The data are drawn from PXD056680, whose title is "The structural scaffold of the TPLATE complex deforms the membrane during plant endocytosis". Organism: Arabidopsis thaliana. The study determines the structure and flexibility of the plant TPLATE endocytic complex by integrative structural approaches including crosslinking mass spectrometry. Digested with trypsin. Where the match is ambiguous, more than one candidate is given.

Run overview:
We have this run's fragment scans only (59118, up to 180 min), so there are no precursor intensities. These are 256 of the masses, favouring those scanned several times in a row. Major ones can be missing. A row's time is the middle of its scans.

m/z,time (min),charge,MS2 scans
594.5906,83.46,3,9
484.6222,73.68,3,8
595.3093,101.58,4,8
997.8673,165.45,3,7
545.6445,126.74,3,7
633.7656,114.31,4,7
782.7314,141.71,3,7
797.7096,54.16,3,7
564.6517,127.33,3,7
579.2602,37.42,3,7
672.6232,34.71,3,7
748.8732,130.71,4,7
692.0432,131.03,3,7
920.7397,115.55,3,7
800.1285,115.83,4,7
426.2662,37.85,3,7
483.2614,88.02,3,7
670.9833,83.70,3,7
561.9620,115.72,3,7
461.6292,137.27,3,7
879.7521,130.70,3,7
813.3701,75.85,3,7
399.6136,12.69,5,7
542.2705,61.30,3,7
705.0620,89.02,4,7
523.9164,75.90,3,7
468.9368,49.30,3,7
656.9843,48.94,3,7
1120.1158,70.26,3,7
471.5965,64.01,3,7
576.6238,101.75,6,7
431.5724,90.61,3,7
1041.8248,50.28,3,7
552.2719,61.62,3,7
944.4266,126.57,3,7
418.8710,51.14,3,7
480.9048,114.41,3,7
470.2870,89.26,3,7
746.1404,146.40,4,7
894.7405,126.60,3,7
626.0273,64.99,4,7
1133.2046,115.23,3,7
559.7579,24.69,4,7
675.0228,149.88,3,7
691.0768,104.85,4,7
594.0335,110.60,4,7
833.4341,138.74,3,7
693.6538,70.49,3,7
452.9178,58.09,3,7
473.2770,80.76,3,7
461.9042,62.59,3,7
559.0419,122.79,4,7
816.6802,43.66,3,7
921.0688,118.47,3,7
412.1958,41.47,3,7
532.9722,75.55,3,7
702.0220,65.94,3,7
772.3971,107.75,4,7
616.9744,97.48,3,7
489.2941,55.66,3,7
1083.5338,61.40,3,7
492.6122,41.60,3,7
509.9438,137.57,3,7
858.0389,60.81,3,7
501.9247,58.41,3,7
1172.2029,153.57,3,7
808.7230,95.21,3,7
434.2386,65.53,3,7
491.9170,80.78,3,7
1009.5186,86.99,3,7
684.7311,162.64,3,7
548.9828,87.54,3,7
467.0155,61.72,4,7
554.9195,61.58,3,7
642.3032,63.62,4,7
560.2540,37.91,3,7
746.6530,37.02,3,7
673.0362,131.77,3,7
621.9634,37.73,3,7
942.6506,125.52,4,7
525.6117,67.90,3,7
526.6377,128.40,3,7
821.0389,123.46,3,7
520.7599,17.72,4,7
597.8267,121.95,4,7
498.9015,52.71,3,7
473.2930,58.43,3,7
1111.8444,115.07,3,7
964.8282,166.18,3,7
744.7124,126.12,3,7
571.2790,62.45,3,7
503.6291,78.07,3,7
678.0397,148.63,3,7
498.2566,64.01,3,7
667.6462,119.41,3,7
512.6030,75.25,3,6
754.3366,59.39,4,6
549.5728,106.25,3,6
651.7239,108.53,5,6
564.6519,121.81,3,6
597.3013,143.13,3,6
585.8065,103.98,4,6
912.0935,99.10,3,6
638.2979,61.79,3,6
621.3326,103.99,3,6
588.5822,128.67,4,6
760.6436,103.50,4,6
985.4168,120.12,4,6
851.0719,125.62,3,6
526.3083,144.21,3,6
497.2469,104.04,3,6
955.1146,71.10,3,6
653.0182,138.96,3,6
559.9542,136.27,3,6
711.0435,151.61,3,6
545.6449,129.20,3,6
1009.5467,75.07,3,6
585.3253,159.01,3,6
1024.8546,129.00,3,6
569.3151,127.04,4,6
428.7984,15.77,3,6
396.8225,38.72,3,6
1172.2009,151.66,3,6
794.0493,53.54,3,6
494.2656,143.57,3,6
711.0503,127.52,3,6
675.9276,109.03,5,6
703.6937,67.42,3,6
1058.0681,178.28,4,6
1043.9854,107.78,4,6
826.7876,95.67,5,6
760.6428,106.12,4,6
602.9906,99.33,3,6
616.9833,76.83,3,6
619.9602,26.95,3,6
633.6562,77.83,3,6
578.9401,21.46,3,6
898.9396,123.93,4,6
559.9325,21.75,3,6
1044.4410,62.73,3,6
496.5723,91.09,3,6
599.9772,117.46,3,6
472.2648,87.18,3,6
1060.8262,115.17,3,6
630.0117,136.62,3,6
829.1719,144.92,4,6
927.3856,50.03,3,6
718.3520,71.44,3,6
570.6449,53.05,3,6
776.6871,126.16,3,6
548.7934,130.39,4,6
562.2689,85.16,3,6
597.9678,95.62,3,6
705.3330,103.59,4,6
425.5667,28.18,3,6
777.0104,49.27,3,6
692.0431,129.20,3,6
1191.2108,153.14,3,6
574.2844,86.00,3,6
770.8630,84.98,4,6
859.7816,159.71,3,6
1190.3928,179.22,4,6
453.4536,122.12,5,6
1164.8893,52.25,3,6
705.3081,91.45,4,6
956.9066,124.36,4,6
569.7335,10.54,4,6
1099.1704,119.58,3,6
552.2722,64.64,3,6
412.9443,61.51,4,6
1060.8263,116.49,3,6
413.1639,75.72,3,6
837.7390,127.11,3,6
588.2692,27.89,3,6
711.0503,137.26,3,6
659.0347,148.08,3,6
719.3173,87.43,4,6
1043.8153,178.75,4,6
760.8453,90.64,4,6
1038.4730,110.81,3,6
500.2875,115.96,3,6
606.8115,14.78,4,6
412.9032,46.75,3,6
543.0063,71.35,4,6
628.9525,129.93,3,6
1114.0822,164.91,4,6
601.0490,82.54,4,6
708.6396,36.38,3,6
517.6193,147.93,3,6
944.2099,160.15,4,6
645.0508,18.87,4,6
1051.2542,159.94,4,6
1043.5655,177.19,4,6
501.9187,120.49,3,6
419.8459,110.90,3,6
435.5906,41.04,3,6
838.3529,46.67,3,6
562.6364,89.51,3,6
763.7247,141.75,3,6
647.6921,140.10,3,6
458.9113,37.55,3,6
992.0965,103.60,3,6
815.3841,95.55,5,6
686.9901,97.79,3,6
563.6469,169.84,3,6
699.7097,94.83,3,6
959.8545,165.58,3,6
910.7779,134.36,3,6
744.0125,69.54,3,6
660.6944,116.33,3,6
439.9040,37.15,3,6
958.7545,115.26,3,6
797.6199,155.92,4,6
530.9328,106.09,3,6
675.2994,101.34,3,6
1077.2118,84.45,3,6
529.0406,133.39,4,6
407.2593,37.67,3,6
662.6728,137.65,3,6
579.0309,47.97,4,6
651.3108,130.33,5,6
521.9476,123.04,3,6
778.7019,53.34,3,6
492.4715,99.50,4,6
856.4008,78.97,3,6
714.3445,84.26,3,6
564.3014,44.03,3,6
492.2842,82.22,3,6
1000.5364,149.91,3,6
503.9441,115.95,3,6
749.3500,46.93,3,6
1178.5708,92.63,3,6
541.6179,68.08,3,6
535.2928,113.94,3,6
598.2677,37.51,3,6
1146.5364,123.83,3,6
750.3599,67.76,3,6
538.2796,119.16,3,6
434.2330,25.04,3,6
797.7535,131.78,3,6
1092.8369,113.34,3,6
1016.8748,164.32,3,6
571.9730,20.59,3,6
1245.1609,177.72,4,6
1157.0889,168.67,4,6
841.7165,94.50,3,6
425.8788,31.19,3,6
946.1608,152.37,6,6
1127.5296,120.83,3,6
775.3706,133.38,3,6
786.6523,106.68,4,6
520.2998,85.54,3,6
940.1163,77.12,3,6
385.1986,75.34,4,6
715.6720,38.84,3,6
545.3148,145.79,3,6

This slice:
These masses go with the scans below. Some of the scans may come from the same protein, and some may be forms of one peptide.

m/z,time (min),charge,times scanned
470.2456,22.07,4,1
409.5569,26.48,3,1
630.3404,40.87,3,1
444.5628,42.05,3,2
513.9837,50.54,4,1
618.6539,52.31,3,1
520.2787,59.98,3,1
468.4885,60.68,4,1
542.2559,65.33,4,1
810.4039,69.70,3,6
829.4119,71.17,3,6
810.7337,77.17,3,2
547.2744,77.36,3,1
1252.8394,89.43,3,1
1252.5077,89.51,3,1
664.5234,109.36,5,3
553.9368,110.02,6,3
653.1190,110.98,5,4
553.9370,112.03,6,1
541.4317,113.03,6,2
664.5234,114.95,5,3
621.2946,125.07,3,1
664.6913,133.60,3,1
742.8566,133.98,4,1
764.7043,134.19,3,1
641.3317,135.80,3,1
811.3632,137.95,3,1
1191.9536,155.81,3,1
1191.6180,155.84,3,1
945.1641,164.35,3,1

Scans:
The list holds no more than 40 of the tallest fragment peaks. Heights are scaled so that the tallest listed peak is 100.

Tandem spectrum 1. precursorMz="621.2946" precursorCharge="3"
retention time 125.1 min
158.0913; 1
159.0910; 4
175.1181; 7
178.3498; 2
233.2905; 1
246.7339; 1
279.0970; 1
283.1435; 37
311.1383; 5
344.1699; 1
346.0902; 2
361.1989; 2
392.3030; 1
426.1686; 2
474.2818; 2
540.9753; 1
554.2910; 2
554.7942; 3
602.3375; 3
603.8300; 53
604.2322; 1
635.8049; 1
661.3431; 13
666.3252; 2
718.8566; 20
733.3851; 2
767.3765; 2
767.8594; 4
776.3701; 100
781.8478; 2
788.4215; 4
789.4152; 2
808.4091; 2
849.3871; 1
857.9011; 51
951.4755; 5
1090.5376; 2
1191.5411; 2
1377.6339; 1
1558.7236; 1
Interpreted peaks:
y1+: 175.1181
y2+: 361.1989
y3+: 474.2818
y4+: 602.3375
y5+: 788.4215
y6+: 951.4755
y7++: 554.2910
y8++: 603.8300
y9++: 661.3431
y10++: 718.8566
y11++: 776.3701
y12++: 857.9011
b2+: 311.1383
b3+: 426.1686
y1-NH3+: 158.0913
y2-NH3+: 344.1699
y11-NH3++: 767.8594
y12-NH3++: 849.3871
a2+: 283.1435
int(YD): 279.0970
int(DDD): 346.0902
imm(W): 159.0910
Best hit: FYDDDVRYWQLWR, 99%
Source protein: Transducin/WD40 repeat-like superfamily protein (TWD40-2, F4KIH8)

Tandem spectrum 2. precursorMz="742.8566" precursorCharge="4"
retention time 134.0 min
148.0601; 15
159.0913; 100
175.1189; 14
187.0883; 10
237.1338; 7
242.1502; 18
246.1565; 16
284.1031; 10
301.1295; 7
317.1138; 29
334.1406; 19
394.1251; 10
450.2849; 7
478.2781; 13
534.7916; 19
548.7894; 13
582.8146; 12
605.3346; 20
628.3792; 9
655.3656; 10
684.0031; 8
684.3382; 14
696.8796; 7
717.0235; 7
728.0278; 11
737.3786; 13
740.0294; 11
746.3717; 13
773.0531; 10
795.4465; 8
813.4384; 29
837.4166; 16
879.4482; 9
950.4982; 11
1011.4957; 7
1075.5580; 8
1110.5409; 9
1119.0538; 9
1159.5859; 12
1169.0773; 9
Interpreted peaks:
y1+: 148.0601
y2+: 334.1406
b2+: 242.1502
b4+: 478.2781
b7+: 813.4384
b9++: 548.7894
b10++: 605.3346
b18+++: 684.0031
b19+++: 717.0235
b12-NH3++: 696.8796
a4+: 450.2849
int(VH): 237.1338
int(WN): 301.1295
imm(W): 159.0913
b18+++ isotope: 684.3382
Best hit: IQVHPTHPWLVTADDSDHVSVWNWE, 90%
Source protein: Transducin/WD40 repeat-like superfamily protein (TWD40-2, F4KIH8)

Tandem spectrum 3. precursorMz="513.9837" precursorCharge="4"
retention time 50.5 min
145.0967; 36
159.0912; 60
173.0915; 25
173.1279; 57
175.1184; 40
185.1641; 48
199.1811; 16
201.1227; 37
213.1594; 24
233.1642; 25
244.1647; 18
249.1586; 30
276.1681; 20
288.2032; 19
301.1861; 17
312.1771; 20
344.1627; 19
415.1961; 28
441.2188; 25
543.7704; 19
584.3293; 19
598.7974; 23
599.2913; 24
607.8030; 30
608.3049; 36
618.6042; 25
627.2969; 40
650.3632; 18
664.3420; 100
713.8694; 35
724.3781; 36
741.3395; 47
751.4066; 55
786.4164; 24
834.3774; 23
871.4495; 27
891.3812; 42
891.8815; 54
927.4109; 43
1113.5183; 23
Interpreted peaks:
y1+: 175.1184
y2+: 312.1771
y3+: 441.2188
y4+: 627.2969
y5+: 741.3395
y6+: 927.4109
y8+: 1113.5183
y14++: 891.3812
b2+: 201.1227
a2+: 173.1279
a3+: 244.1647
imm(W): 159.0912
y14++ isotope: 891.8815
Best hit: VTADDSDHVSVWNWEHR, 99%
Source protein: Transducin/WD40 repeat-like superfamily protein (TWD40-2, F4KIH8)

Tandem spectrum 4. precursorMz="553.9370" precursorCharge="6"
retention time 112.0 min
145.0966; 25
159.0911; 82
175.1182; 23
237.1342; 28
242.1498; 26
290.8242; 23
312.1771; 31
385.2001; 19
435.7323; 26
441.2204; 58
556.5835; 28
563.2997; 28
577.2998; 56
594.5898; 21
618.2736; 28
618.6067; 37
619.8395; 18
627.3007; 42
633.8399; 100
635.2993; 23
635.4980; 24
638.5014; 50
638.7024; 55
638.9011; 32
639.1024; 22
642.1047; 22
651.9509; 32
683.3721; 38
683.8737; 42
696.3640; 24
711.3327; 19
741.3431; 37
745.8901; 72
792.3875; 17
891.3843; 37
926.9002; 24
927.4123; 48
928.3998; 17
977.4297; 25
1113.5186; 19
Interpreted peaks:
y1+: 175.1182
y2+: 312.1771
y3+: 441.2204
y4+: 627.3007
y5+: 741.3431
y6+: 927.4123
y8+: 1113.5186
y14++: 891.3843
y14+++: 594.5898
y15++: 926.9002
y15+++: 618.2736
y16++: 977.4297
y16+++: 651.9509
b2+: 242.1498
b7++: 435.7323
b7+++: 290.8242
b9++: 577.2998
b9+++: 385.2001
b10++: 633.8399
b11++: 683.3721
int(VH): 237.1342
imm(W): 159.0911
y15+++ isotope: 618.6067
b11++ isotope: 683.8737
Best hit: IQVHPTH(cam)PWLVTADDSDHVSVWNWEHR, 35% / IQVH(cam)PTHPWLVTADDSDHVSVWNWEHR, 35%
The doubt is over which residue is modified.
Source protein: Transducin/WD40 repeat-like superfamily protein (TWD40-2, F4KIH8), if the peptide is right

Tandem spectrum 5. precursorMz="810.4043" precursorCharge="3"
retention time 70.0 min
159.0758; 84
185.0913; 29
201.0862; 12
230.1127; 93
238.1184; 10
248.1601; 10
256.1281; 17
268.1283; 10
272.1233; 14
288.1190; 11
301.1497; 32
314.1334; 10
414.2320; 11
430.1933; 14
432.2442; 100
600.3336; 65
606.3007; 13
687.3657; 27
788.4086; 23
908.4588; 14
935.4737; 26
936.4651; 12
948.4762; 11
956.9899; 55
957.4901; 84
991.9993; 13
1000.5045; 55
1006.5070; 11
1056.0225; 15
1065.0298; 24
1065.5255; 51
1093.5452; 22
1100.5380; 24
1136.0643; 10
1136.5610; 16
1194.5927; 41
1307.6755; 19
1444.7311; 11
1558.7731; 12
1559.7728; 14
Interpreted peaks:
y2+: 248.1601
y4+: 432.2442
y6+: 600.3336
y7+: 687.3657
y8+: 788.4086
y9+: 935.4737
y10+: 1006.5070
y11+: 1093.5452
y12+: 1194.5927
y13+: 1307.6755
y14+: 1444.7311
y15+: 1558.7731
y18++: 908.4588
y19++: 956.9899
y20++: 1000.5045
y21++: 1065.0298
y22++: 1100.5380
y23++: 1136.0643
b2+: 159.0758
b3+: 230.1127
b4+: 301.1497
b5+: 430.1933
y4-H2O+: 414.2320
y19-NH3++: 948.4762
y20-NH3++: 991.9993
y21-H2O++: 1056.0225
int(SP): 185.0913
int(AE): 201.0862
int(PSA-H2O): 238.1184
int(PSA): 256.1281
int(AAE): 272.1233
int(AES): 288.1190
int(ESP): 314.1334
int(PSAVNH): 606.3007
y19++ isotope: 957.4901
y21++ isotope: 1065.5255
y23++ isotope: 1136.5610
y15+ isotope: 1559.7728
Best hit: SAAAESPSAVNHLTSAFTSPAPSTK, 99%
Source protein: Transducin/WD40 repeat-like superfamily protein (TWD40-2, F4KIH8)

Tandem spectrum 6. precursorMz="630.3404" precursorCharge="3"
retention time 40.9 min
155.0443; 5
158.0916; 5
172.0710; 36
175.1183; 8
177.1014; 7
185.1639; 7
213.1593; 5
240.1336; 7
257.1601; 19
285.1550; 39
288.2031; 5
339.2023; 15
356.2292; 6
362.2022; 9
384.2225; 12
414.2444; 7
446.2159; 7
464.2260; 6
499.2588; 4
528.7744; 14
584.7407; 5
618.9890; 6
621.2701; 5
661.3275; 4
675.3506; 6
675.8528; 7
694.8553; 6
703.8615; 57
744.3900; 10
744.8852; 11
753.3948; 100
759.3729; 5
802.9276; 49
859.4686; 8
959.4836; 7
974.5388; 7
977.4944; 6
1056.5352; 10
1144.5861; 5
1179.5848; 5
Interpreted peaks:
y3+: 362.2022
y4+: 499.2588
y6+: 759.3729
y9+: 1179.5848
y11++: 675.3506
y12++: 703.8615
y13++: 753.3948
y14++: 802.9276
y15++: 859.4686
b2+: 172.0710
b3+: 285.1550
b4+: 384.2225
y12-H2O++: 694.8553
y13-H2O++: 744.3900
y13-NH3++: 744.8852
b2-NH3+: 155.0443
a3+: 257.1601
a4+: 356.2292
int(LV-CO): 185.1639
int(LV): 213.1593
y11++ isotope: 675.8528
Best hit: GNLVVGGITYRPYHSQK, 99%
Source protein: Histone acetyltransferase GCN5 (HAG1, Q9AR19)

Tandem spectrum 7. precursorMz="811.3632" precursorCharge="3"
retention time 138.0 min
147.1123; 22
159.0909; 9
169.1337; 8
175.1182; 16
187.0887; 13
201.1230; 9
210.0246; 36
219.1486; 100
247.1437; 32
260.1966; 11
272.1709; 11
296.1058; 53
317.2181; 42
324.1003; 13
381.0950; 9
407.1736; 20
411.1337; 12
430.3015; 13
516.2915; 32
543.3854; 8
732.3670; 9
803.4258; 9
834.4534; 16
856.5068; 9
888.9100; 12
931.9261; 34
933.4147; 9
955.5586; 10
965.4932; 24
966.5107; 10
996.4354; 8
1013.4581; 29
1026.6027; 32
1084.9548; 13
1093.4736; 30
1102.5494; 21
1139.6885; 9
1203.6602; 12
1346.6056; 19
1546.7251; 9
Interpreted peaks:
y1+: 147.1123
y2+: 260.1966
y3+: 317.2181
y4+: 430.3015
y5+: 543.3854
y7+: 834.4534
y8+: 965.4932
y9+: 1102.5494
y11+: 1346.6056
y13+: 1546.7251
y16++: 931.9261
y17++: 1013.4581
y18++: 1093.4736
b2+: 247.1437
b3+: 407.1736
y18-NH3++: 1084.9548
a2+: 219.1486
int(SI): 201.1230
int(C(cam)Y-CO): 296.1058
int(C(cam)Y): 324.1003
int(C(cam)YS): 411.1337
Best hit: FVC(cam)YSNDSIDEHMMC(cam)LIGLK, 99%
Source protein: Histone acetyltransferase GCN5 (HAG1, Q9AR19)

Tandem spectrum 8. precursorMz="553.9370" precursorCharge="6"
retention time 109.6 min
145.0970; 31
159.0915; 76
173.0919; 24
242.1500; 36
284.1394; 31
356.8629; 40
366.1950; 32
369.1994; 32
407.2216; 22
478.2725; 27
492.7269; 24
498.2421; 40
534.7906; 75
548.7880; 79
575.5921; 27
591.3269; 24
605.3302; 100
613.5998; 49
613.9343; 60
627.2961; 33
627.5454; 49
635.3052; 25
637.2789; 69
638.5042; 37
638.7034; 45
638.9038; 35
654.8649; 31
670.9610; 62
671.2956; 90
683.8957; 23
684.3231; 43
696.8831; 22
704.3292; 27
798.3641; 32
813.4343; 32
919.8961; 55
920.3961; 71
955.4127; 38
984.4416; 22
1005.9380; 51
Relative to scan 2, the neutral mass is about 350.18 Da heavier. Shared peaks include scan 2's b2+, b4+, b7+, b9++ and b10++. Shifted by that mass: scan 2's y1+ to 498.2421 (y3+ here), y2+ to 684.3231 (y4+ here).
Interpreted peaks:
y2+: 369.1994
y3+: 498.2421
y4+: 684.3231
y5+: 798.3641
y6+: 984.4416
y6++: 492.7269
y9++: 635.3052
y14++: 919.8961
y14+++: 613.5998
y15++: 955.4127
y15+++: 637.2789
y16++: 1005.9380
y16+++: 670.9610
b2+: 242.1500
b4+: 478.2725
b7+: 813.4343
b7++: 407.2216
b9++: 548.7880
b9+++: 366.1950
b10++: 605.3302
b11++: 654.8649
int(TA-CO): 145.0970
int(TA): 173.0919
int(PW): 284.1394
imm(W): 159.0915
y14+++ isotope: 613.9343
y16+++ isotope: 671.2956
y14++ isotope: 920.3961
Best hit: IQVHPTHPWLVTADDSDHVSVWNWEH(cam)R, 70%
Source protein: Transducin/WD40 repeat-like superfamily protein (TWD40-2, F4KIH8), if the peptide is right

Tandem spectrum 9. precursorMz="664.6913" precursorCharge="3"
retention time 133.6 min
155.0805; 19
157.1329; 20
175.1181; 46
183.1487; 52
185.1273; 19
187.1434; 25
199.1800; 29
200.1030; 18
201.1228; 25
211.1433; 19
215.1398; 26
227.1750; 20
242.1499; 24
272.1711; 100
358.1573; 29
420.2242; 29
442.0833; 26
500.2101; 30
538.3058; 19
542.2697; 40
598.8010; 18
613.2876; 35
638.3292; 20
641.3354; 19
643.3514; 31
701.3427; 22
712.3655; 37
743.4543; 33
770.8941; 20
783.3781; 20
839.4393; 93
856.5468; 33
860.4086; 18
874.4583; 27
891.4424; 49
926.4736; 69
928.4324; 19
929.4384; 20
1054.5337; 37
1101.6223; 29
Interpreted peaks:
y1+: 175.1181
y4+: 542.2697
y5+: 641.3354
y7+: 839.4393
y7++: 420.2242
y8+: 926.4736
y9+: 1054.5337
b2+: 200.1030
b5+: 500.2101
b6+: 613.2876
b7+: 712.3655
Best hit: (cam)-AADQGLVILQSPTVGYFR, 65%
Source protein: Is a member of the PF|00364 Biotin-requiring enzymes family (BLP1, Q8VZ68), if the peptide is right

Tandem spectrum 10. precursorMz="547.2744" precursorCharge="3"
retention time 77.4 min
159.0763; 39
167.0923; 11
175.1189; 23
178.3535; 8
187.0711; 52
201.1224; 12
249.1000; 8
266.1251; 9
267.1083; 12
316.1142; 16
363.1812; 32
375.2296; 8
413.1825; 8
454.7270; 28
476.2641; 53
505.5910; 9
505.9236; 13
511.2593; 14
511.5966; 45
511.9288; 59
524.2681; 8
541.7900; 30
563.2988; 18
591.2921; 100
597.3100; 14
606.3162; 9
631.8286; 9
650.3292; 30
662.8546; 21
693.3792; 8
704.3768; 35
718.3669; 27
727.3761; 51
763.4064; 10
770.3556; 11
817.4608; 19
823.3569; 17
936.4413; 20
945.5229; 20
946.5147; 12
Interpreted peaks:
y1+: 175.1189
y3+: 363.1812
y4+: 476.2641
y5+: 591.2921
y6+: 704.3768
y7+: 817.4608
y8+: 945.5229
y9++: 541.7900
y10++: 606.3162
y11++: 662.8546
y12++: 727.3761
b2+: 187.0711
b3+: 316.1142
b7+: 823.3569
b8+: 936.4413
y10-H2O++: 597.3100
y12-H2O++: 718.3669
a2+: 159.0763
int(EH-H2O): 249.1000
int(HQ): 266.1251
int(EH): 267.1083
Best hit: GEEIEHQLIDIGMR, 99%
Source protein: AP-3 complex subunit delta (AT9943_LOCUS3384, A0A7G2E2J8)

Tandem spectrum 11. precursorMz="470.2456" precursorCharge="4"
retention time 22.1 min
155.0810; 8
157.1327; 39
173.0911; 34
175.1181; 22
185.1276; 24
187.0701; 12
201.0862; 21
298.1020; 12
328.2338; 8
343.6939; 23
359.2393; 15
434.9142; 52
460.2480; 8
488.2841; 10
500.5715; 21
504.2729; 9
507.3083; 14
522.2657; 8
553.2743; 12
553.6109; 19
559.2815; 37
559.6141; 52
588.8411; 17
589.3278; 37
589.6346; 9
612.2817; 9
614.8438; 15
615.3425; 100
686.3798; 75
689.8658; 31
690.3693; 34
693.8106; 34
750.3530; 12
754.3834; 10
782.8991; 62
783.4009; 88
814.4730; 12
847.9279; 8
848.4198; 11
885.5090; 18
Interpreted peaks:
y1+: 175.1181
y3+: 359.2393
y4+: 488.2841
y5+: 589.3278
y6+: 686.3798
y6++: 343.6939
y7+: 814.4730
y8+: 885.5090
y9++: 507.3083
y10++: 588.8411
y12++: 689.8658
y12+++: 460.2480
y13++: 754.3834
y14++: 782.8991
y14+++: 522.2657
b2+: 185.1276
a2+: 157.1327
int(AE-CO): 173.0911
int(EG): 187.0701
int(AE): 201.0862
int(KAK): 328.2338
y12++ isotope: 690.3693
y14++ isotope: 783.4009
Best hit: LAEGESDYKAKPTEAIR, 99%
Source protein: Transducin/WD40 repeat-like superfamily protein (TWD40-2, F4KIH8)

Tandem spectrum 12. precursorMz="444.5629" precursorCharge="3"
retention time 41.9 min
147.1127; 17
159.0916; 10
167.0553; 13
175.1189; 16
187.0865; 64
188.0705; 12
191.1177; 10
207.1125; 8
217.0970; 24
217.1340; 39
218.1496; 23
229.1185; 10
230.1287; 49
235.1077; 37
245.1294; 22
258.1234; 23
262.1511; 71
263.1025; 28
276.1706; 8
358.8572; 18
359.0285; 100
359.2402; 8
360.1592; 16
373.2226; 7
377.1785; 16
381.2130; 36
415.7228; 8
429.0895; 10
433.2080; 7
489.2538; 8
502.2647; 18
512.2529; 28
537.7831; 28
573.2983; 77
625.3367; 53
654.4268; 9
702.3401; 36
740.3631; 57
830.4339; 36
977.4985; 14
Interpreted peaks:
y1+: 175.1189
y2+: 262.1511
y3+: 377.1785
y5+: 573.2983
y6+: 702.3401
y7+: 830.4339
y7++: 415.7228
y8+: 977.4985
y8++: 489.2538
y9++: 537.7831
y9+++: 358.8572
b2+: 258.1234
a2+: 230.1287
int(PFK): 373.2226
int(PFKE): 502.2647
imm(W): 159.0916
Best hit: AWPFKEPVDSR, 99%
Source protein: Histone acetyltransferase GCN5 (HAG1, Q9AR19)

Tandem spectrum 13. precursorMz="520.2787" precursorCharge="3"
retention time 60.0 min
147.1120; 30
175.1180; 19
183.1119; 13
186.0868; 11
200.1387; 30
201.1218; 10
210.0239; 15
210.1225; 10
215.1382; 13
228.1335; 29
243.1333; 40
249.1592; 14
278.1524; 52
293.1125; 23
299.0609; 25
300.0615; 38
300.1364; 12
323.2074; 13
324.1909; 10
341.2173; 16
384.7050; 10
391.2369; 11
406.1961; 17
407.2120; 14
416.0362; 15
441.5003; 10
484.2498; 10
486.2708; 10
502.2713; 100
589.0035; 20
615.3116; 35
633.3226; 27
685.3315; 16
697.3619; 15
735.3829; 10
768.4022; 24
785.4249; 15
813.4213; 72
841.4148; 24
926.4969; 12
Interpreted peaks:
y1+: 175.1180
y7+: 685.3315
y8+: 813.4213
y8++: 407.2120
y9+: 926.4969
b2+: 228.1335
b3+: 341.2173
b5+: 633.3226
b2-H2O+: 210.1225
b3-H2O+: 323.2074
b3-NH3+: 324.1909
b4-H2O+: 486.2708
b5-H2O+: 615.3116
a2+: 200.1387
int(AGG): 186.0868
int(IYE): 406.1961
Best hit: QVIYELKAGGVD(-h2o)ER, 25% / QVIYELKAGGVDE(-h2o)R, 10%
The doubt is over which residue is modified.
Source protein: Transducin/WD40 repeat-like superfamily protein (TWD40-2, F4KIH8), if the peptide is right

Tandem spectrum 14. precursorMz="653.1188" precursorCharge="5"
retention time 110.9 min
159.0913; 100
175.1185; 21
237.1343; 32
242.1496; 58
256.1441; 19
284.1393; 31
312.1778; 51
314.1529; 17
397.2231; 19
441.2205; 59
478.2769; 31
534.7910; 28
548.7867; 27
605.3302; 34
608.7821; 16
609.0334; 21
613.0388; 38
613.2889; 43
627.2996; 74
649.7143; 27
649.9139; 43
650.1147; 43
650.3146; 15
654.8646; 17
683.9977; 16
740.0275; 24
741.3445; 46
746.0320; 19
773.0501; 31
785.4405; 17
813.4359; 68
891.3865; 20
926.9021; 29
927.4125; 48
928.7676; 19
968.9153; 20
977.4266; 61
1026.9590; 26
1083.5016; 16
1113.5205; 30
Against scan 2, the neutral mass is about 293.16 Da heavier. Shared peaks include that scan's b2+, b4+, b7+, b9++, b10++ and b18+++. Shifted by that mass: scan 2's y1+ to 441.2205 (y3+ here), y2+ to 627.2996 (y4+ here).
Interpreted peaks:
y1+: 175.1185
y2+: 312.1778
y3+: 441.2205
y4+: 627.2996
y4++: 314.1529
y5+: 741.3445
y6+: 927.4125
y8+: 1113.5205
y14++: 891.3865
y15++: 926.9021
y16++: 977.4266
y17++: 1026.9590
y18++: 1083.5016
y23+++: 928.7676
b2+: 242.1496
b4+: 478.2769
b7+: 813.4359
b9++: 548.7867
b10++: 605.3302
b11++: 654.8646
b18+++: 683.9977
b20+++: 746.0320
y16-NH3++: 968.9153
a7+: 785.4405
parent-NH3^5: 649.7143
int(VH): 237.1343
int(PW-CO): 256.1441
int(PW): 284.1393
int(PWL): 397.2231
imm(W): 159.0913
parent-NH3^5 isotope: 649.9139
parent-NH3^5 2nd isotope: 650.1147
parent-NH3^5 3rd isotope: 650.3146
Best hit: IQVHPTHPWLVTADDSDHVSVWNWEHR, 99%
Source protein: Transducin/WD40 repeat-like superfamily protein (TWD40-2, F4KIH8)

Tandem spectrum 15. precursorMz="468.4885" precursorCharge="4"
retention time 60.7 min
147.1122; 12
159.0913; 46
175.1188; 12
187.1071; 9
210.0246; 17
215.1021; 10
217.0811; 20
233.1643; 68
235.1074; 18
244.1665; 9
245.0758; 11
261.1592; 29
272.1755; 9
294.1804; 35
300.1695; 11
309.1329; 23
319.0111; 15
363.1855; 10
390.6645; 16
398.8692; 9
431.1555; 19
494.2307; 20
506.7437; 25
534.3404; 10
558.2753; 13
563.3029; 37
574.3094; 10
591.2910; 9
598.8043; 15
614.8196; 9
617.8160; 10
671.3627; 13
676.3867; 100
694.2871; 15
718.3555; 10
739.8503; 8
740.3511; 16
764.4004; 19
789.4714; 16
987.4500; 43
Interpreted peaks:
y1+: 147.1122
y2+: 294.1804
y9+: 987.4500
y9++: 494.2307
y10++: 558.2753
y11++: 614.8196
y12++: 671.3627
y13++: 764.4004
y15+++: 591.2910
b2+: 215.1021
a2+: 187.1071
int(DEW): 431.1555
imm(W): 159.0913
Best hit: VDEWLLKPSAAHDDFK, 99%
Source protein: Protein transport protein SEC24 A (SEC24A, Q9SFU0)

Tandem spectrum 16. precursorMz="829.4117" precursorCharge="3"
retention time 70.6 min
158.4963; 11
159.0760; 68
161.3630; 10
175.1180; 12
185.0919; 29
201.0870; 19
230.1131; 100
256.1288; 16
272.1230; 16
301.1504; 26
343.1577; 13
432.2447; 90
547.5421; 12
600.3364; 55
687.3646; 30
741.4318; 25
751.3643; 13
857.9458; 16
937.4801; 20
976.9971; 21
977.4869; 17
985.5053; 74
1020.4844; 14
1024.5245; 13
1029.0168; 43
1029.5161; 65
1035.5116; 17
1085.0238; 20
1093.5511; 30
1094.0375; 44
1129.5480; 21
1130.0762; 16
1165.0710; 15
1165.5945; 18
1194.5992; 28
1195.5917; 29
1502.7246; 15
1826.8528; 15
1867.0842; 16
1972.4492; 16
Interpreted peaks:
y4+: 432.2447
y6+: 600.3364
y7+: 687.3646
y11+: 1093.5511
y12+: 1194.5992
y16++: 857.9458
y19++: 985.5053
y20++: 1029.0168
b2+: 159.0760
b3+: 230.1131
b4+: 301.1504
y19-NH3++: 976.9971
y21-NH3++: 1085.0238
int(SP): 185.0919
int(AE): 201.0870
int(PSA): 256.1288
int(AAE): 272.1230
y20++ isotope: 1029.5161
Best hit: SAAAESPSAVNH(cam)LTSAFTSPAPSTK, 35%
Source protein: Transducin/WD40 repeat-like superfamily protein (TWD40-2, F4KIH8), if the peptide is right

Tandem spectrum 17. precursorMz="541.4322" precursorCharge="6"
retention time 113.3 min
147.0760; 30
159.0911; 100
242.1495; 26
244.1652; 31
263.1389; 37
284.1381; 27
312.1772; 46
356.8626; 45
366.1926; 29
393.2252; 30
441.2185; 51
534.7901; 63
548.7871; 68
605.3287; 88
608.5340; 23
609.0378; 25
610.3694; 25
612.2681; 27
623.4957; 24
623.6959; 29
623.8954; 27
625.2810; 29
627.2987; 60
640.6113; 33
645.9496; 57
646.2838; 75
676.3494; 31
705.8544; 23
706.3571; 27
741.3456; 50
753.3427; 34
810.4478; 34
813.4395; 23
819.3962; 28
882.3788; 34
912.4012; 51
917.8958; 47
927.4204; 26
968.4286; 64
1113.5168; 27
Interpreted peaks:
y2+: 312.1772
y3+: 441.2185
y4+: 627.2987
y5+: 741.3456
y6+: 927.4204
y8+: 1113.5168
y14++: 882.3788
y15++: 917.8958
y15+++: 612.2681
y16++: 968.4286
y16+++: 645.9496
b2+: 242.1495
b7+: 813.4395
b9++: 548.7871
b9+++: 366.1926
b10++: 605.3287
int(PW): 284.1381
imm(W): 159.0911
y16+++ isotope: 646.2838
Best hit: IQVHPTHPWLVTAD(-h2o)DSDHVSVWNWEHR, 25% / IQVHPTHPWLVTADD(-h2o)SDHVSVWNWEHR, 25% / IQVHPTHPWLVTADDSD(-h2o)HVSVWNWEHR, 25% / IQVHPTHPWLVTADDS(-h2o)DHVSVWNWEHR, 10%
The doubt is over which residue is modified.
Source protein: Transducin/WD40 repeat-like superfamily protein (TWD40-2, F4KIH8)

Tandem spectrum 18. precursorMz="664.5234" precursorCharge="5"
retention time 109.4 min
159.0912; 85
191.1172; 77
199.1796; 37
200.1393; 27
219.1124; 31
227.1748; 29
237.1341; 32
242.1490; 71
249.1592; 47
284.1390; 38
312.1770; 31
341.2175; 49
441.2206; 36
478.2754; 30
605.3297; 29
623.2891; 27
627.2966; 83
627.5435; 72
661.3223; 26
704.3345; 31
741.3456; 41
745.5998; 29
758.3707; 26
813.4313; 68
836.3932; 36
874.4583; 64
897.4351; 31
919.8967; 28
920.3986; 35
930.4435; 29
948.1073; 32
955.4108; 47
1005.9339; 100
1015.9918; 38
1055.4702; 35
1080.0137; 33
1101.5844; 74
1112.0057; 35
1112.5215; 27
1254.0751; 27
Interpreted peaks: none made
Best hit: no reliable match

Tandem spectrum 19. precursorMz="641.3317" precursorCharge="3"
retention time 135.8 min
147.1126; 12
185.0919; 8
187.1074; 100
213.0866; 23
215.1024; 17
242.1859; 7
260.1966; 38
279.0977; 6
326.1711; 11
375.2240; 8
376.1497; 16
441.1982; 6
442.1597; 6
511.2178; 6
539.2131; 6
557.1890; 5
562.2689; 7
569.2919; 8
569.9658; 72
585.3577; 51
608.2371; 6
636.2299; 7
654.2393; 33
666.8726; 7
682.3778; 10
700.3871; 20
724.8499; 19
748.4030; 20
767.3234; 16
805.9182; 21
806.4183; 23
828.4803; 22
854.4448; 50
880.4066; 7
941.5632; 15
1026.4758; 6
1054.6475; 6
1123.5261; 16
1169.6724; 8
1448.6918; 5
Interpreted peaks:
y1+: 147.1126
y2+: 260.1966
y3+: 375.2240
y5+: 585.3577
y6+: 700.3871
y7+: 828.4803
y8+: 941.5632
y9+: 1054.6475
y10+: 1169.6724
y11++: 666.8726
y12++: 748.4030
y13++: 805.9182
y14++: 854.4448
y14+++: 569.9658
b2+: 215.1024
y2-H2O+: 242.1859
y6-H2O+: 682.3778
a2+: 187.1074
int(PD-CO): 185.0919
int(PD): 213.0866
int(DY): 279.0977
int(DPI): 326.1711
int(PDY): 376.1497
int(DPID): 441.1982
int(DYY): 442.1597
int(PDYY): 539.2131
int(DYYD): 557.1890
int(PDYYD): 654.2393
int(PDYYDI): 767.3234
y13++ isotope: 806.4183
Best hit: DVPDYYDIIKDPIDLK, 99%
Source protein: Histone acetyltransferase GCN5 (HAG1, Q9AR19)

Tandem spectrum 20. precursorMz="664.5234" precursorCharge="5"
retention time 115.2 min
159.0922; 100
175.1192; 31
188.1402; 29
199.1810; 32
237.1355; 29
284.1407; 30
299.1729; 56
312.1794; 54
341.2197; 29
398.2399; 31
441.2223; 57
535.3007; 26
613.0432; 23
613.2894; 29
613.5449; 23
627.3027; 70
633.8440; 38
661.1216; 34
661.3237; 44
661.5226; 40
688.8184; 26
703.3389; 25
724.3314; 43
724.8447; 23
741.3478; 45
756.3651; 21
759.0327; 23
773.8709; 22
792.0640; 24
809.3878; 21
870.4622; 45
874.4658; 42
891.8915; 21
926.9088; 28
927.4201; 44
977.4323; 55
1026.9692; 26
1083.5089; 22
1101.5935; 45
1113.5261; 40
Relative to scan 14, the neutral mass is about 57.02 Da heavier. The peaks in common include that scan's y4+, y5+, y6+, y8+, y15++, y16++, y17++ and y18++. Moved by the same mass, divided by the ion's charge: that scan's b2+ to 299.1729, b4+ to 535.3007, b7+ to 870.4622, b10++ to 633.8440.
Interpreted peaks:
y1+: 175.1192
y2+: 312.1794
y3+: 441.2223
y4+: 627.3027
y5+: 741.3478
y6+: 927.4201
y8+: 1113.5261
y15++: 926.9088
y16++: 977.4323
y17++: 1026.9692
y18++: 1083.5089
b2+: 299.1729
b3+: 398.2399
b4+: 535.3007
b7+: 870.4622
b10++: 633.8440
y11-NH3++: 724.3314
parent-NH3^5: 661.1216
int(VH): 237.1355
int(PW): 284.1407
imm(W): 159.0922
parent-NH3^5 isotope: 661.3237
parent-NH3^5 2nd isotope: 661.5226
Best hit: (cam)-IQVHPTHPWLVTADDSDHVSVWNWEHR, 75%
Source protein: Transducin/WD40 repeat-like superfamily protein (TWD40-2, F4KIH8), if the peptide is right

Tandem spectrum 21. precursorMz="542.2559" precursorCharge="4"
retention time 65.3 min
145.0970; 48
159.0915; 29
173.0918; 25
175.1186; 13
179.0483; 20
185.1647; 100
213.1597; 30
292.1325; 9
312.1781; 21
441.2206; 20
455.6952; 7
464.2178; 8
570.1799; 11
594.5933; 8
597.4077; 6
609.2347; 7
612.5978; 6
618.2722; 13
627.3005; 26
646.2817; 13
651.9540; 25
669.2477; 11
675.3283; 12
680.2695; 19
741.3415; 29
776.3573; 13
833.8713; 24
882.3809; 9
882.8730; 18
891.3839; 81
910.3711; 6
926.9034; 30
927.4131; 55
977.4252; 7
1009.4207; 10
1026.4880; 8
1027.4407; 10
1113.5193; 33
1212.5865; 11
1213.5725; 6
Relative to scan 3, this peptide measures about 113.09 Da heavier. Shared peaks include scan 3's y1+, y2+, y3+, y4+, y5+, y6+, y8+ and y14++.
Interpreted peaks:
y1+: 175.1186
y2+: 312.1781
y3+: 441.2206
y4+: 627.3005
y5+: 741.3415
y6+: 927.4131
y6++: 464.2178
y7+: 1026.4880
y8+: 1113.5193
y9+: 1212.5865
y10++: 675.3283
y12++: 776.3573
y13++: 833.8713
y14++: 891.3839
y14+++: 594.5933
y15++: 926.9034
y15+++: 618.2722
y16++: 977.4252
y16+++: 651.9540
b2+: 213.1597
y14-H2O++: 882.3809
y14-NH3++: 882.8730
a2+: 185.1647
int(TA-CO): 145.0970
int(TA): 173.0918
imm(W): 159.0915
Best hit: LVTADDSDHVSVWNWEHR, 99%
Source protein: Transducin/WD40 repeat-like superfamily protein (TWD40-2, F4KIH8)

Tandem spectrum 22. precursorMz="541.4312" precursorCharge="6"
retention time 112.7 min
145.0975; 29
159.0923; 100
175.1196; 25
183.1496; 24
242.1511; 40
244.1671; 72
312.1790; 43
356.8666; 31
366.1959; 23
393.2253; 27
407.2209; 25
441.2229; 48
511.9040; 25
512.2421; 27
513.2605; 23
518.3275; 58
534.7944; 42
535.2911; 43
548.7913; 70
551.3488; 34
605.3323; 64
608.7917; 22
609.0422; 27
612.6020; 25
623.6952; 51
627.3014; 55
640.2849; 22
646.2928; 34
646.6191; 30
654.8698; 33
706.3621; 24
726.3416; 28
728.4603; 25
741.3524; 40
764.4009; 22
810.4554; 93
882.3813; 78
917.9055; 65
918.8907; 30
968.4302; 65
Interpreted peaks:
y1+: 175.1196
y2+: 312.1790
y3+: 441.2229
y4+: 627.3014
y5+: 741.3524
y14++: 882.3813
y15++: 917.9055
y16++: 968.4302
b2+: 242.1511
b7++: 407.2209
b9++: 548.7913
b9+++: 366.1959
b10++: 605.3323
b11++: 654.8698
imm(W): 159.0923
Best hit: IQVHPTHPWLVTAD(-h2o)DSDHVSVWNWEHR, 20% / IQVHPTHPWLVTADD(-h2o)SDHVSVWNWEHR, 20% / IQVHPTHPWLVTADDSD(-h2o)HVSVWNWEHR, 20% / IQVHPTHPWLVTADDS(-h2o)DHVSVWNWEHR, 10%
The doubt is over which residue is modified.
Source protein: Transducin/WD40 repeat-like superfamily protein (TWD40-2, F4KIH8), if the peptide is right

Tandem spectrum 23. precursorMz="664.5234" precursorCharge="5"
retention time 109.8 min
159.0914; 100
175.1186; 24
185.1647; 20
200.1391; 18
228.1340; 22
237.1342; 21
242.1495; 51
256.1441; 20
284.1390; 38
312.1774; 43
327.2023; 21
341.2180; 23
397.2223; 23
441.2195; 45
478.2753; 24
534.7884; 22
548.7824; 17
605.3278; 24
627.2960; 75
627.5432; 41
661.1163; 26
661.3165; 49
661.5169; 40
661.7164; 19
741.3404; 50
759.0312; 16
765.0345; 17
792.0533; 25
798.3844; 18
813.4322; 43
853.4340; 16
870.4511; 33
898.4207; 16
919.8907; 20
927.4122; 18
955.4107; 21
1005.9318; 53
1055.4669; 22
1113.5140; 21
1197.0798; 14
Against scan 14, this peptide measures about 57.02 Da heavier. The peaks in common include scan 14's b10++, y1+, y2+, y3+, y4+, y5+, y6+ and y8+. Shifted by that mass, divided by the ion's charge: that scan's b20+++ to 765.0345, y14++ to 919.8907, y15++ to 955.4107, y16++ to 1005.9318, y17++ to 1055.4669.
Interpreted peaks:
y1+: 175.1186
y2+: 312.1774
y3+: 441.2195
y4+: 627.2960
y5+: 741.3404
y6+: 927.4122
y8+: 1113.5140
y14++: 919.8907
y15++: 955.4107
y16++: 1005.9318
y17++: 1055.4669
b2+: 242.1495
b3+: 341.2180
b4+: 478.2753
b7+: 813.4322
b9++: 548.7824
b10++: 605.3278
b20+++: 765.0345
parent-NH3^5: 661.1163
int(QV-CO): 200.1391
int(QV): 228.1340
int(VH): 237.1342
int(PW-CO): 256.1441
int(PW): 284.1390
int(PWL): 397.2223
imm(W): 159.0914
parent-NH3^5 isotope: 661.3165
parent-NH3^5 2nd isotope: 661.5169
parent-NH3^5 3rd isotope: 661.7164
Best hit: IQVHPTHPWLVTADDSDH(cam)VSVWNWEHR, 55% / IQVHPTHPWLVTADD(cam)SDHVSVWNWEHR, 5% / IQVHPTHPWLVTADDSD(cam)HVSVWNWEHR, 5% / IQVHPTHPWLVTAD(cam)DSDHVSVWNWEHR, 5%
The doubt is over which residue is modified.
Source protein: Transducin/WD40 repeat-like superfamily protein (TWD40-2, F4KIH8), if the peptide is right

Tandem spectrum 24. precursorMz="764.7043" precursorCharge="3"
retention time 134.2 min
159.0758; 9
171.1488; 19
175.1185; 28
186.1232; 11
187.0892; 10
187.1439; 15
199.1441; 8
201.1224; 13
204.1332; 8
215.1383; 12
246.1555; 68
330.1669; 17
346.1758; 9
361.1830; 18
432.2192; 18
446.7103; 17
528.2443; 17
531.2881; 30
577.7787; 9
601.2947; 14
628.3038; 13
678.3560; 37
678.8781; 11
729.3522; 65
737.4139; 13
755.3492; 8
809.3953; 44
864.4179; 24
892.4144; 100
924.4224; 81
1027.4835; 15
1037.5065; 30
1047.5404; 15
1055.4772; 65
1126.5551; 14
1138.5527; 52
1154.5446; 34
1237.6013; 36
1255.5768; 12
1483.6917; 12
Interpreted peaks:
y1+: 175.1185
y2+: 246.1555
y3+: 361.1830
y4+: 432.2192
y5+: 531.2881
y6+: 678.3560
y7+: 809.3953
y8+: 924.4224
y9+: 1037.5065
y10+: 1138.5527
b5+: 601.2947
b6+: 729.3522
b7+: 892.4144
b7++: 446.7103
b8+: 1055.4772
b8++: 528.2443
b9+: 1154.5446
b9++: 577.7787
b10++: 628.3038
b12+: 1483.6917
a7+: 864.4179
a8+: 1027.4835
a9+: 1126.5551
int(TL-CO): 187.1439
int(VT): 201.1224
int(TL): 215.1383
int(TLD): 330.1669
Best hit: RVESEQYYVTLDMFVADAR, 99%
Source protein: Histone acetyltransferase GCN5 (HAG1, Q9AR19)

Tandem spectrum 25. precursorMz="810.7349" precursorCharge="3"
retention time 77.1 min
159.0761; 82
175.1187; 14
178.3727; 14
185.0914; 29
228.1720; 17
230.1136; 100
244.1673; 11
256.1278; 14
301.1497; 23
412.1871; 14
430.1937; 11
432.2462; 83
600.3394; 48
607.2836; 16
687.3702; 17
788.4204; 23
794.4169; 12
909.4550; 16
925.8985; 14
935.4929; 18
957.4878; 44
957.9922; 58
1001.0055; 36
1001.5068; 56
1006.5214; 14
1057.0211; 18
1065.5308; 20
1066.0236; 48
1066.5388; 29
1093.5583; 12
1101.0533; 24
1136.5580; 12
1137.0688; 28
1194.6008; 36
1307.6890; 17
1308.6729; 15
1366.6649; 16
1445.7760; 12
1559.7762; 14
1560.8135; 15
Relative to scan 5, the neutral mass is about 0.99 Da heavier. The peaks in common include that scan's y6+, y7+, y8+, y9+, y10+, y11+, y12+ and y13+. Shifted by that mass, divided by the ion's charge: scan 5's y15+ to 1559.7762, y19++ to 957.4878, y20++ to 1001.0055, y21++ to 1065.5308, y22++ to 1101.0533.
Interpreted peaks:
y4+: 432.2462
y6+: 600.3394
y7+: 687.3702
y8+: 788.4204
y9+: 935.4929
y10+: 1006.5214
y11+: 1093.5583
y12+: 1194.6008
y13+: 1307.6890
y15+: 1559.7762
y19++: 957.4878
y20++: 1001.0055
y21++: 1065.5308
y22++: 1101.0533
y23++: 1136.5580
b2+: 159.0761
b3+: 230.1136
b4+: 301.1497
b5+: 430.1937
y21-NH3++: 1057.0211
b5-H2O+: 412.1871
int(SP): 185.0914
int(PSA): 256.1278
int(PSAVN(deam)H): 607.2836
y19++ isotope: 957.9922
y20++ isotope: 1001.5068
y21++ isotope: 1066.0236
y23++ isotope: 1137.0688
Best hit: SAAAESPSAVN(deam)HLTSAFTSPAPSTK, 95%
Source protein: Transducin/WD40 repeat-like superfamily protein (TWD40-2, F4KIH8)

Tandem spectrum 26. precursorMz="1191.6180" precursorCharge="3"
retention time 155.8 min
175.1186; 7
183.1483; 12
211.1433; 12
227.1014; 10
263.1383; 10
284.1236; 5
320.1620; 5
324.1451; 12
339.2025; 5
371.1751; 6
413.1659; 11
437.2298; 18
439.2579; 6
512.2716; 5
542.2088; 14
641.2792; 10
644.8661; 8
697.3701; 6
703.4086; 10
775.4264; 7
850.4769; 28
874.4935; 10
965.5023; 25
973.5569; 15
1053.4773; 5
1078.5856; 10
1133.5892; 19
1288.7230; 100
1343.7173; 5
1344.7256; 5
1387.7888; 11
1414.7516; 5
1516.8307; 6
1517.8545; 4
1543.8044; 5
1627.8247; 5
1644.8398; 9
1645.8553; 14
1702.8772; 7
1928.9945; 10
Interpreted peaks:
y1+: 175.1186
y7+: 703.4086
y8+: 850.4769
y9+: 965.5023
y10+: 1078.5856
y12+: 1288.7230
y12++: 644.8661
y13+: 1387.7888
y14+: 1516.8307
y16+: 1702.8772
y18+: 1928.9945
b2+: 324.1451
b3+: 437.2298
b7+: 775.4264
b8+: 874.4935
b9+: 973.5569
b10+: 1133.5892
b12+: 1343.7173
b13+: 1414.7516
b14+: 1543.8044
b15+: 1644.8398
int(LP-CO): 183.1483
int(LP): 211.1433
int(PE): 227.1014
int(PEG): 284.1236
int(PLGA): 339.2025
int(C(cam)PL): 371.1751
int(PEGE): 413.1659
int(PLAET): 512.2716
int(PEGEE): 542.2088
int(PEGEEV): 641.2792
b12+ isotope: 1344.7256
b15+ isotope: 1645.8553
Best hit: WHLPLGAVVC(cam)PLAETPEGEEVPLIDFGSTGIIR, 99%
Source protein: Protein transport protein SEC24 A (SEC24A, Q9SFU0)

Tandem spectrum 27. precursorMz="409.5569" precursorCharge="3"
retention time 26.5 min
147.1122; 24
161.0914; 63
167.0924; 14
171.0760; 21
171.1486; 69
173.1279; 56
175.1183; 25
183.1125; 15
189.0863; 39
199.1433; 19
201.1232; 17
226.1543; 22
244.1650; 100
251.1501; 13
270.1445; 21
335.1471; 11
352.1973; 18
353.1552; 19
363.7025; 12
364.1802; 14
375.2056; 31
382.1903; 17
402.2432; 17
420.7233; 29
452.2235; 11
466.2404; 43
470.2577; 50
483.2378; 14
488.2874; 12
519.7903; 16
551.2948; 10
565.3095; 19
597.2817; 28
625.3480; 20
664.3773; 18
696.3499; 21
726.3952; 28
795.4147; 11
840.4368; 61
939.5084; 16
Interpreted peaks:
y1+: 147.1122
y2+: 244.1650
y3+: 375.2056
y4+: 488.2874
y5+: 625.3480
y6+: 726.3952
y6++: 363.7025
y7+: 840.4368
y7++: 420.7233
y8+: 939.5084
y8++: 470.2577
y9++: 519.7903
b2+: 189.0863
y2-H2O+: 226.1543
b2-H2O+: 171.0760
b3-H2O+: 270.1445
a2+: 161.0914
int(VV-CO): 171.1486
int(TV-CO): 173.1279
int(TV-H2O): 183.1125
int(VV): 199.1433
int(TV): 201.1232
int(HL): 251.1501
int(NTH-H2O): 335.1471
int(THL): 352.1973
int(NTH): 353.1552
int(HLM): 382.1903
int(VNTH): 452.2235
int(NTHL): 466.2404
int(THLM): 483.2378
Best hit: STVVNTHLMPK, 99%
Source protein: Is a member of the PF|00364 Biotin-requiring enzymes family (BLP1, Q8VZ68)

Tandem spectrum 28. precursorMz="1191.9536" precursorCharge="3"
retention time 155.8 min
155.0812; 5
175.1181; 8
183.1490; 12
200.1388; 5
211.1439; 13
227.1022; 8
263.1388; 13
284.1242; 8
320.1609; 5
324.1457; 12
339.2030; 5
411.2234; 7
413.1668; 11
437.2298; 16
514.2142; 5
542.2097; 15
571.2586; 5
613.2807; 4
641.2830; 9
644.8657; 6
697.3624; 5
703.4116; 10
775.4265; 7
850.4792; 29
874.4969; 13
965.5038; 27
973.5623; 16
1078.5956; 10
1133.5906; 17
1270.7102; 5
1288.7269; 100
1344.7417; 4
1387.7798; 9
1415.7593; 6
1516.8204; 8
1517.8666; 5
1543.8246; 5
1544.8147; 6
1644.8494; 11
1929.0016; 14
Interpreted peaks:
y1+: 175.1181
y7+: 703.4116
y8+: 850.4792
y9+: 965.5038
y10+: 1078.5956
y12+: 1288.7269
y12++: 644.8657
y13+: 1387.7798
y14+: 1516.8204
y18+: 1929.0016
b2+: 324.1457
b3+: 437.2298
b7+: 775.4265
b8+: 874.4969
b9+: 973.5623
b10+: 1133.5906
b14+: 1543.8246
b15+: 1644.8494
y12-H2O+: 1270.7102
int(LP-CO): 183.1490
int(LP): 211.1439
int(PE): 227.1022
int(PEG): 284.1242
int(PLGA): 339.2030
int(PLAE): 411.2234
int(PEGE): 413.1668
int(PEGEE): 542.2097
b14+ isotope: 1544.8147
Best hit: WHLPLGAVVC(cam)PLAETPEGEEVPLIDFGSTGIIR via the M+1 peak, 99%
Source protein: Protein transport protein SEC24 A (SEC24A, Q9SFU0)

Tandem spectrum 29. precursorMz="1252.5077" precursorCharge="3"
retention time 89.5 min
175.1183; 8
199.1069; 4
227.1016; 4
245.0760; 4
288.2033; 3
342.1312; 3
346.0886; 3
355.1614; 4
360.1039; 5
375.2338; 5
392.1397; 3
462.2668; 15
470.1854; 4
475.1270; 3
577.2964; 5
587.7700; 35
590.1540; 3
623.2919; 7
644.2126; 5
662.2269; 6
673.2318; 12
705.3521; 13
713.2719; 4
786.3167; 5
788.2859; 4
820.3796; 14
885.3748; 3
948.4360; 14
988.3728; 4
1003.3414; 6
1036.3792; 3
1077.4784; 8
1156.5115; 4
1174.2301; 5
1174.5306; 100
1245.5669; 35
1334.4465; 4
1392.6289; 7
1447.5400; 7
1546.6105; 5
Interpreted peaks:
y1+: 175.1183
y2+: 288.2033
y3+: 375.2338
y4+: 462.2668
y5+: 577.2964
y6+: 705.3521
y7+: 820.3796
y8+: 948.4360
y9+: 1077.4784
y10+: 1174.5306
y10++: 587.7700
y11+: 1245.5669
y11++: 623.2919
y12+: 1392.6289
b7+: 662.2269
b10+: 1003.3414
b13+: 1334.4465
b14+: 1447.5400
b15+: 1546.6105
y10-H2O+: 1156.5115
b7-H2O+: 644.2126
int(PE-CO): 199.1069
int(PE): 227.1016
int(DE): 245.0760
int(PDE): 342.1312
int(DDD): 346.0886
int(PEQ): 355.1614
int(DDE): 360.1039
int(PEQD): 470.1854
int(DDDE): 475.1270
int(PDESED): 673.2318
int(PEQDQD): 713.2719
Best hit: GADTDSDPDESEDIVVDDDEDEFAPEQDQDSSIR, 99%
Source protein: Histone acetyltransferase GCN5 (HAG1, Q9AR19)

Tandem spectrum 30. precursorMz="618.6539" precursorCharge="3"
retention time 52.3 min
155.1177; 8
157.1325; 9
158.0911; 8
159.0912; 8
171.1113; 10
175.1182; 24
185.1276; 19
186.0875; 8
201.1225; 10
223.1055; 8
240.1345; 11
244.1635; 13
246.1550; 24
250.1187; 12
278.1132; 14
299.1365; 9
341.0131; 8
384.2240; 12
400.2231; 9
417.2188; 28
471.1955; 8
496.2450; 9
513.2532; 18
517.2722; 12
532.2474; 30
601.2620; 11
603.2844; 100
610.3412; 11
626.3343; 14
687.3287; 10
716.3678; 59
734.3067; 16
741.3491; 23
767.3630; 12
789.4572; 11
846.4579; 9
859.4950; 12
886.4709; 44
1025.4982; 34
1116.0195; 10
Interpreted peaks:
y1+: 175.1182
y3+: 417.2188
y4+: 532.2474
y5+: 603.2844
y6+: 716.3678
y8+: 886.4709
b2+: 185.1276
b4+: 384.2240
b7+: 741.3491
b10+: 1025.4982
y1-NH3+: 158.0911
a2+: 157.1325
int(GL): 171.1113
int(QG): 186.0875
Best hit: LAAQNQDVQGLLADNQR, 99%
Source protein: Protein FLX-like 1 (FLXL1, Q93V84)

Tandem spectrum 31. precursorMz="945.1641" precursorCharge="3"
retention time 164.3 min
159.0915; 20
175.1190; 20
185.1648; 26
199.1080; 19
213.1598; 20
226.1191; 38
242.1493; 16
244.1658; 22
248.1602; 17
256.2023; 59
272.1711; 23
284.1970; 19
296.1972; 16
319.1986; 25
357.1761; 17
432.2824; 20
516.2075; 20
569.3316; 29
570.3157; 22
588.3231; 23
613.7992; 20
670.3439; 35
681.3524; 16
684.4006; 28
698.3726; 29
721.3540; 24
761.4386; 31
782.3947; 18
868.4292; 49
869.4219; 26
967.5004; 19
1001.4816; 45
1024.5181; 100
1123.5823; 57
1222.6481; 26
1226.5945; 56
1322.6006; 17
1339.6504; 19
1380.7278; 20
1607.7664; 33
Interpreted peaks:
y2+: 248.1602
y3+: 319.1986
y4+: 432.2824
y6+: 721.3540
y7+: 868.4292
y8+: 967.5004
y9+: 1024.5181
y10+: 1123.5823
y11+: 1222.6481
y13+: 1380.7278
b2+: 213.1598
b5+: 569.3316
b6+: 698.3726
b9+: 1001.4816
b11+: 1226.5945
b6-NH3+: 681.3524
b7-NH3+: 782.3947
b8-NH3+: 869.4219
a2+: 185.1648
int(PQ): 226.1191
int(QI): 242.1493
int(ENL): 357.1761
Best hit: LVENLETSDPQILSAVVGVFC(cam)ELATK via the M+1 peak, 99%
Source protein: AP-3 complex subunit delta (AT9943_LOCUS3384, A0A7G2E2J8)

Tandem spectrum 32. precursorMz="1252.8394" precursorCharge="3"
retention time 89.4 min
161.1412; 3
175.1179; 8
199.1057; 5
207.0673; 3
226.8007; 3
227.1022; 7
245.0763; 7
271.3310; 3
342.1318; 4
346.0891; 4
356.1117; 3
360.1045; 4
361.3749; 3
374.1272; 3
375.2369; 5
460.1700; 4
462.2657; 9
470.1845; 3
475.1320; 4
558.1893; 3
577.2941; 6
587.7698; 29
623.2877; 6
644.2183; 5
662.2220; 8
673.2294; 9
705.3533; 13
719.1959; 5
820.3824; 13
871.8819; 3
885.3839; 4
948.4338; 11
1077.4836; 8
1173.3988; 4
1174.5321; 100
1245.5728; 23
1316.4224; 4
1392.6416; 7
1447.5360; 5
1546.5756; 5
Interpreted peaks:
y1+: 175.1179
y3+: 375.2369
y4+: 462.2657
y5+: 577.2941
y6+: 705.3533
y7+: 820.3824
y8+: 948.4338
y9+: 1077.4836
y10+: 1174.5321
y10++: 587.7698
y11+: 1245.5728
y11++: 623.2877
y12+: 1392.6416
b5+: 460.1700
b7+: 662.2220
b14+: 1447.5360
b7-H2O+: 644.2183
b13-H2O+: 1316.4224
int(PE-CO): 199.1057
int(PE): 227.1022
int(DE): 245.0763
int(PDE): 342.1318
int(DDD): 346.0891
int(DDE): 360.1045
int(PEQD): 470.1845
int(DDDE): 475.1320
int(PDESED): 673.2294
Best hit: GADTDSDPDESEDIVVDDDEDEFAPEQDQDSSIR via the M+1 peak, 90%
Source protein: Histone acetyltransferase GCN5 (HAG1, Q9AR19)

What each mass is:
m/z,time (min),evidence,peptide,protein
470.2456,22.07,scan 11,LAEGESDYKAKPTEAIR,TWD40-2
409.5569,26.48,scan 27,STVVNTHLMPK,BLP1
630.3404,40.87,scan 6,GNLVVGGITYRPYHSQK,HAG1
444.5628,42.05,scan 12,AWPFKEPVDSR,HAG1
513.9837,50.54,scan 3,VTADDSDHVSVWNWEHR,TWD40-2
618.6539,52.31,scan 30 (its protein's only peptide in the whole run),LAAQNQDVQGLLADNQR,FLXL1 (rests on one peptide)
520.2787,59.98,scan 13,QVIYELKAGGVD(-h2o)ER (only a guess),"TWD40-2, if the peptide is right"
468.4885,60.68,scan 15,VDEWLLKPSAAHDDFK,SEC24A
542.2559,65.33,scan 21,LVTADDSDHVSVWNWEHR,TWD40-2
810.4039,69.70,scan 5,SAAAESPSAVNHLTSAFTSPAPSTK,TWD40-2
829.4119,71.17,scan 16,SAAAESPSAVNH(cam)LTSAFTSPAPSTK (only a guess),"TWD40-2, if the peptide is right"
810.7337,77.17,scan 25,SAAAESPSAVN(deam)HLTSAFTSPAPSTK,TWD40-2
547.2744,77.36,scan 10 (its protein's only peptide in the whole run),GEEIEHQLIDIGMR,AP-3 complex subunit delta (A0A7G2E2J8) (rests on one peptide)
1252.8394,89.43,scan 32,GADTDSDPDESEDIVVDDDEDEFAPEQDQDSSIR via the M+1 peak,HAG1
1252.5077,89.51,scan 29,GADTDSDPDESEDIVVDDDEDEFAPEQDQDSSIR,HAG1
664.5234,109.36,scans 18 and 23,IQVHPTHPWLVTADDSDH(cam)VSVWNWEHR (uncertain),"TWD40-2, if the peptide is right"
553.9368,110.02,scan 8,IQVHPTHPWLVTADDSDHVSVWNWEH(cam)R (uncertain),"TWD40-2, if the peptide is right"
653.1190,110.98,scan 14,IQVHPTHPWLVTADDSDHVSVWNWEHR,TWD40-2
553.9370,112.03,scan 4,IQVHPTH(cam)PWLVTADDSDHVSVWNWEHR (only a guess),"TWD40-2, if the peptide is right"
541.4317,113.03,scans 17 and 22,IQVHPTHPWLVTAD(-h2o)DSDHVSVWNWEHR (site uncertain),TWD40-2
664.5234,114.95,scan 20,(cam)-IQVHPTHPWLVTADDSDHVSVWNWEHR (uncertain),"TWD40-2, if the peptide is right"
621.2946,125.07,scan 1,FYDDDVRYWQLWR,TWD40-2
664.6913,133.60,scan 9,(cam)-AADQGLVILQSPTVGYFR (uncertain),"BLP1, if the peptide is right"
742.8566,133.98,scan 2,IQVHPTHPWLVTADDSDHVSVWNWE,TWD40-2
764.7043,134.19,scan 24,RVESEQYYVTLDMFVADAR,HAG1
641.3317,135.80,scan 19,DVPDYYDIIKDPIDLK,HAG1
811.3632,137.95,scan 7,FVC(cam)YSNDSIDEHMMC(cam)LIGLK,HAG1
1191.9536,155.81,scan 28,WHLPLGAVVC(cam)PLAETPEGEEVPLIDFGSTGIIR via the M+1 peak,SEC24A
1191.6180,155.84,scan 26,WHLPLGAVVC(cam)PLAETPEGEEVPLIDFGSTGIIR,SEC24A
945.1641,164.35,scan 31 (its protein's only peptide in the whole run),LVENLETSDPQILSAVVGVFC(cam)ELATK via the M+1 peak,AP-3 complex subunit delta (A0A7G2E2J8) (rests on one peptide)

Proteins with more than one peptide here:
- Scans 1, 2, 3, 5, 11, 14, 17, 21 and 25: 7 peptides of Transducin/WD40 repeat-like superfamily protein (TWD40-2, F4KIH8). These scans cover residues 17-43, 67-83, 92-104 and 107-131 of its 1377 residues. Scans 4, 8, 13, 16, 20, 22 and 23 may belong here too.
- Scans 6, 7, 12, 19, 24, 29 and 32: 6 peptides of Histone acetyltransferase GCN5 (HAG1, Q9AR19). These scans cover residues 87-120, 219-238, 270-286, 477-503 and 508-526 of its 568 residues.
- Scans 10 and 31: 2 peptides of AP-3 complex subunit delta (AT9943_LOCUS3384, A0A7G2E2J8). These scans cover residues 188-213 and 426-439 of its 870 residues.
- Scans 15, 26 and 28: 2 peptides of Protein transport protein SEC24 A (SEC24A, Q9SFU0). These scans cover residues 338-370 and 893-908 of its 1038 residues.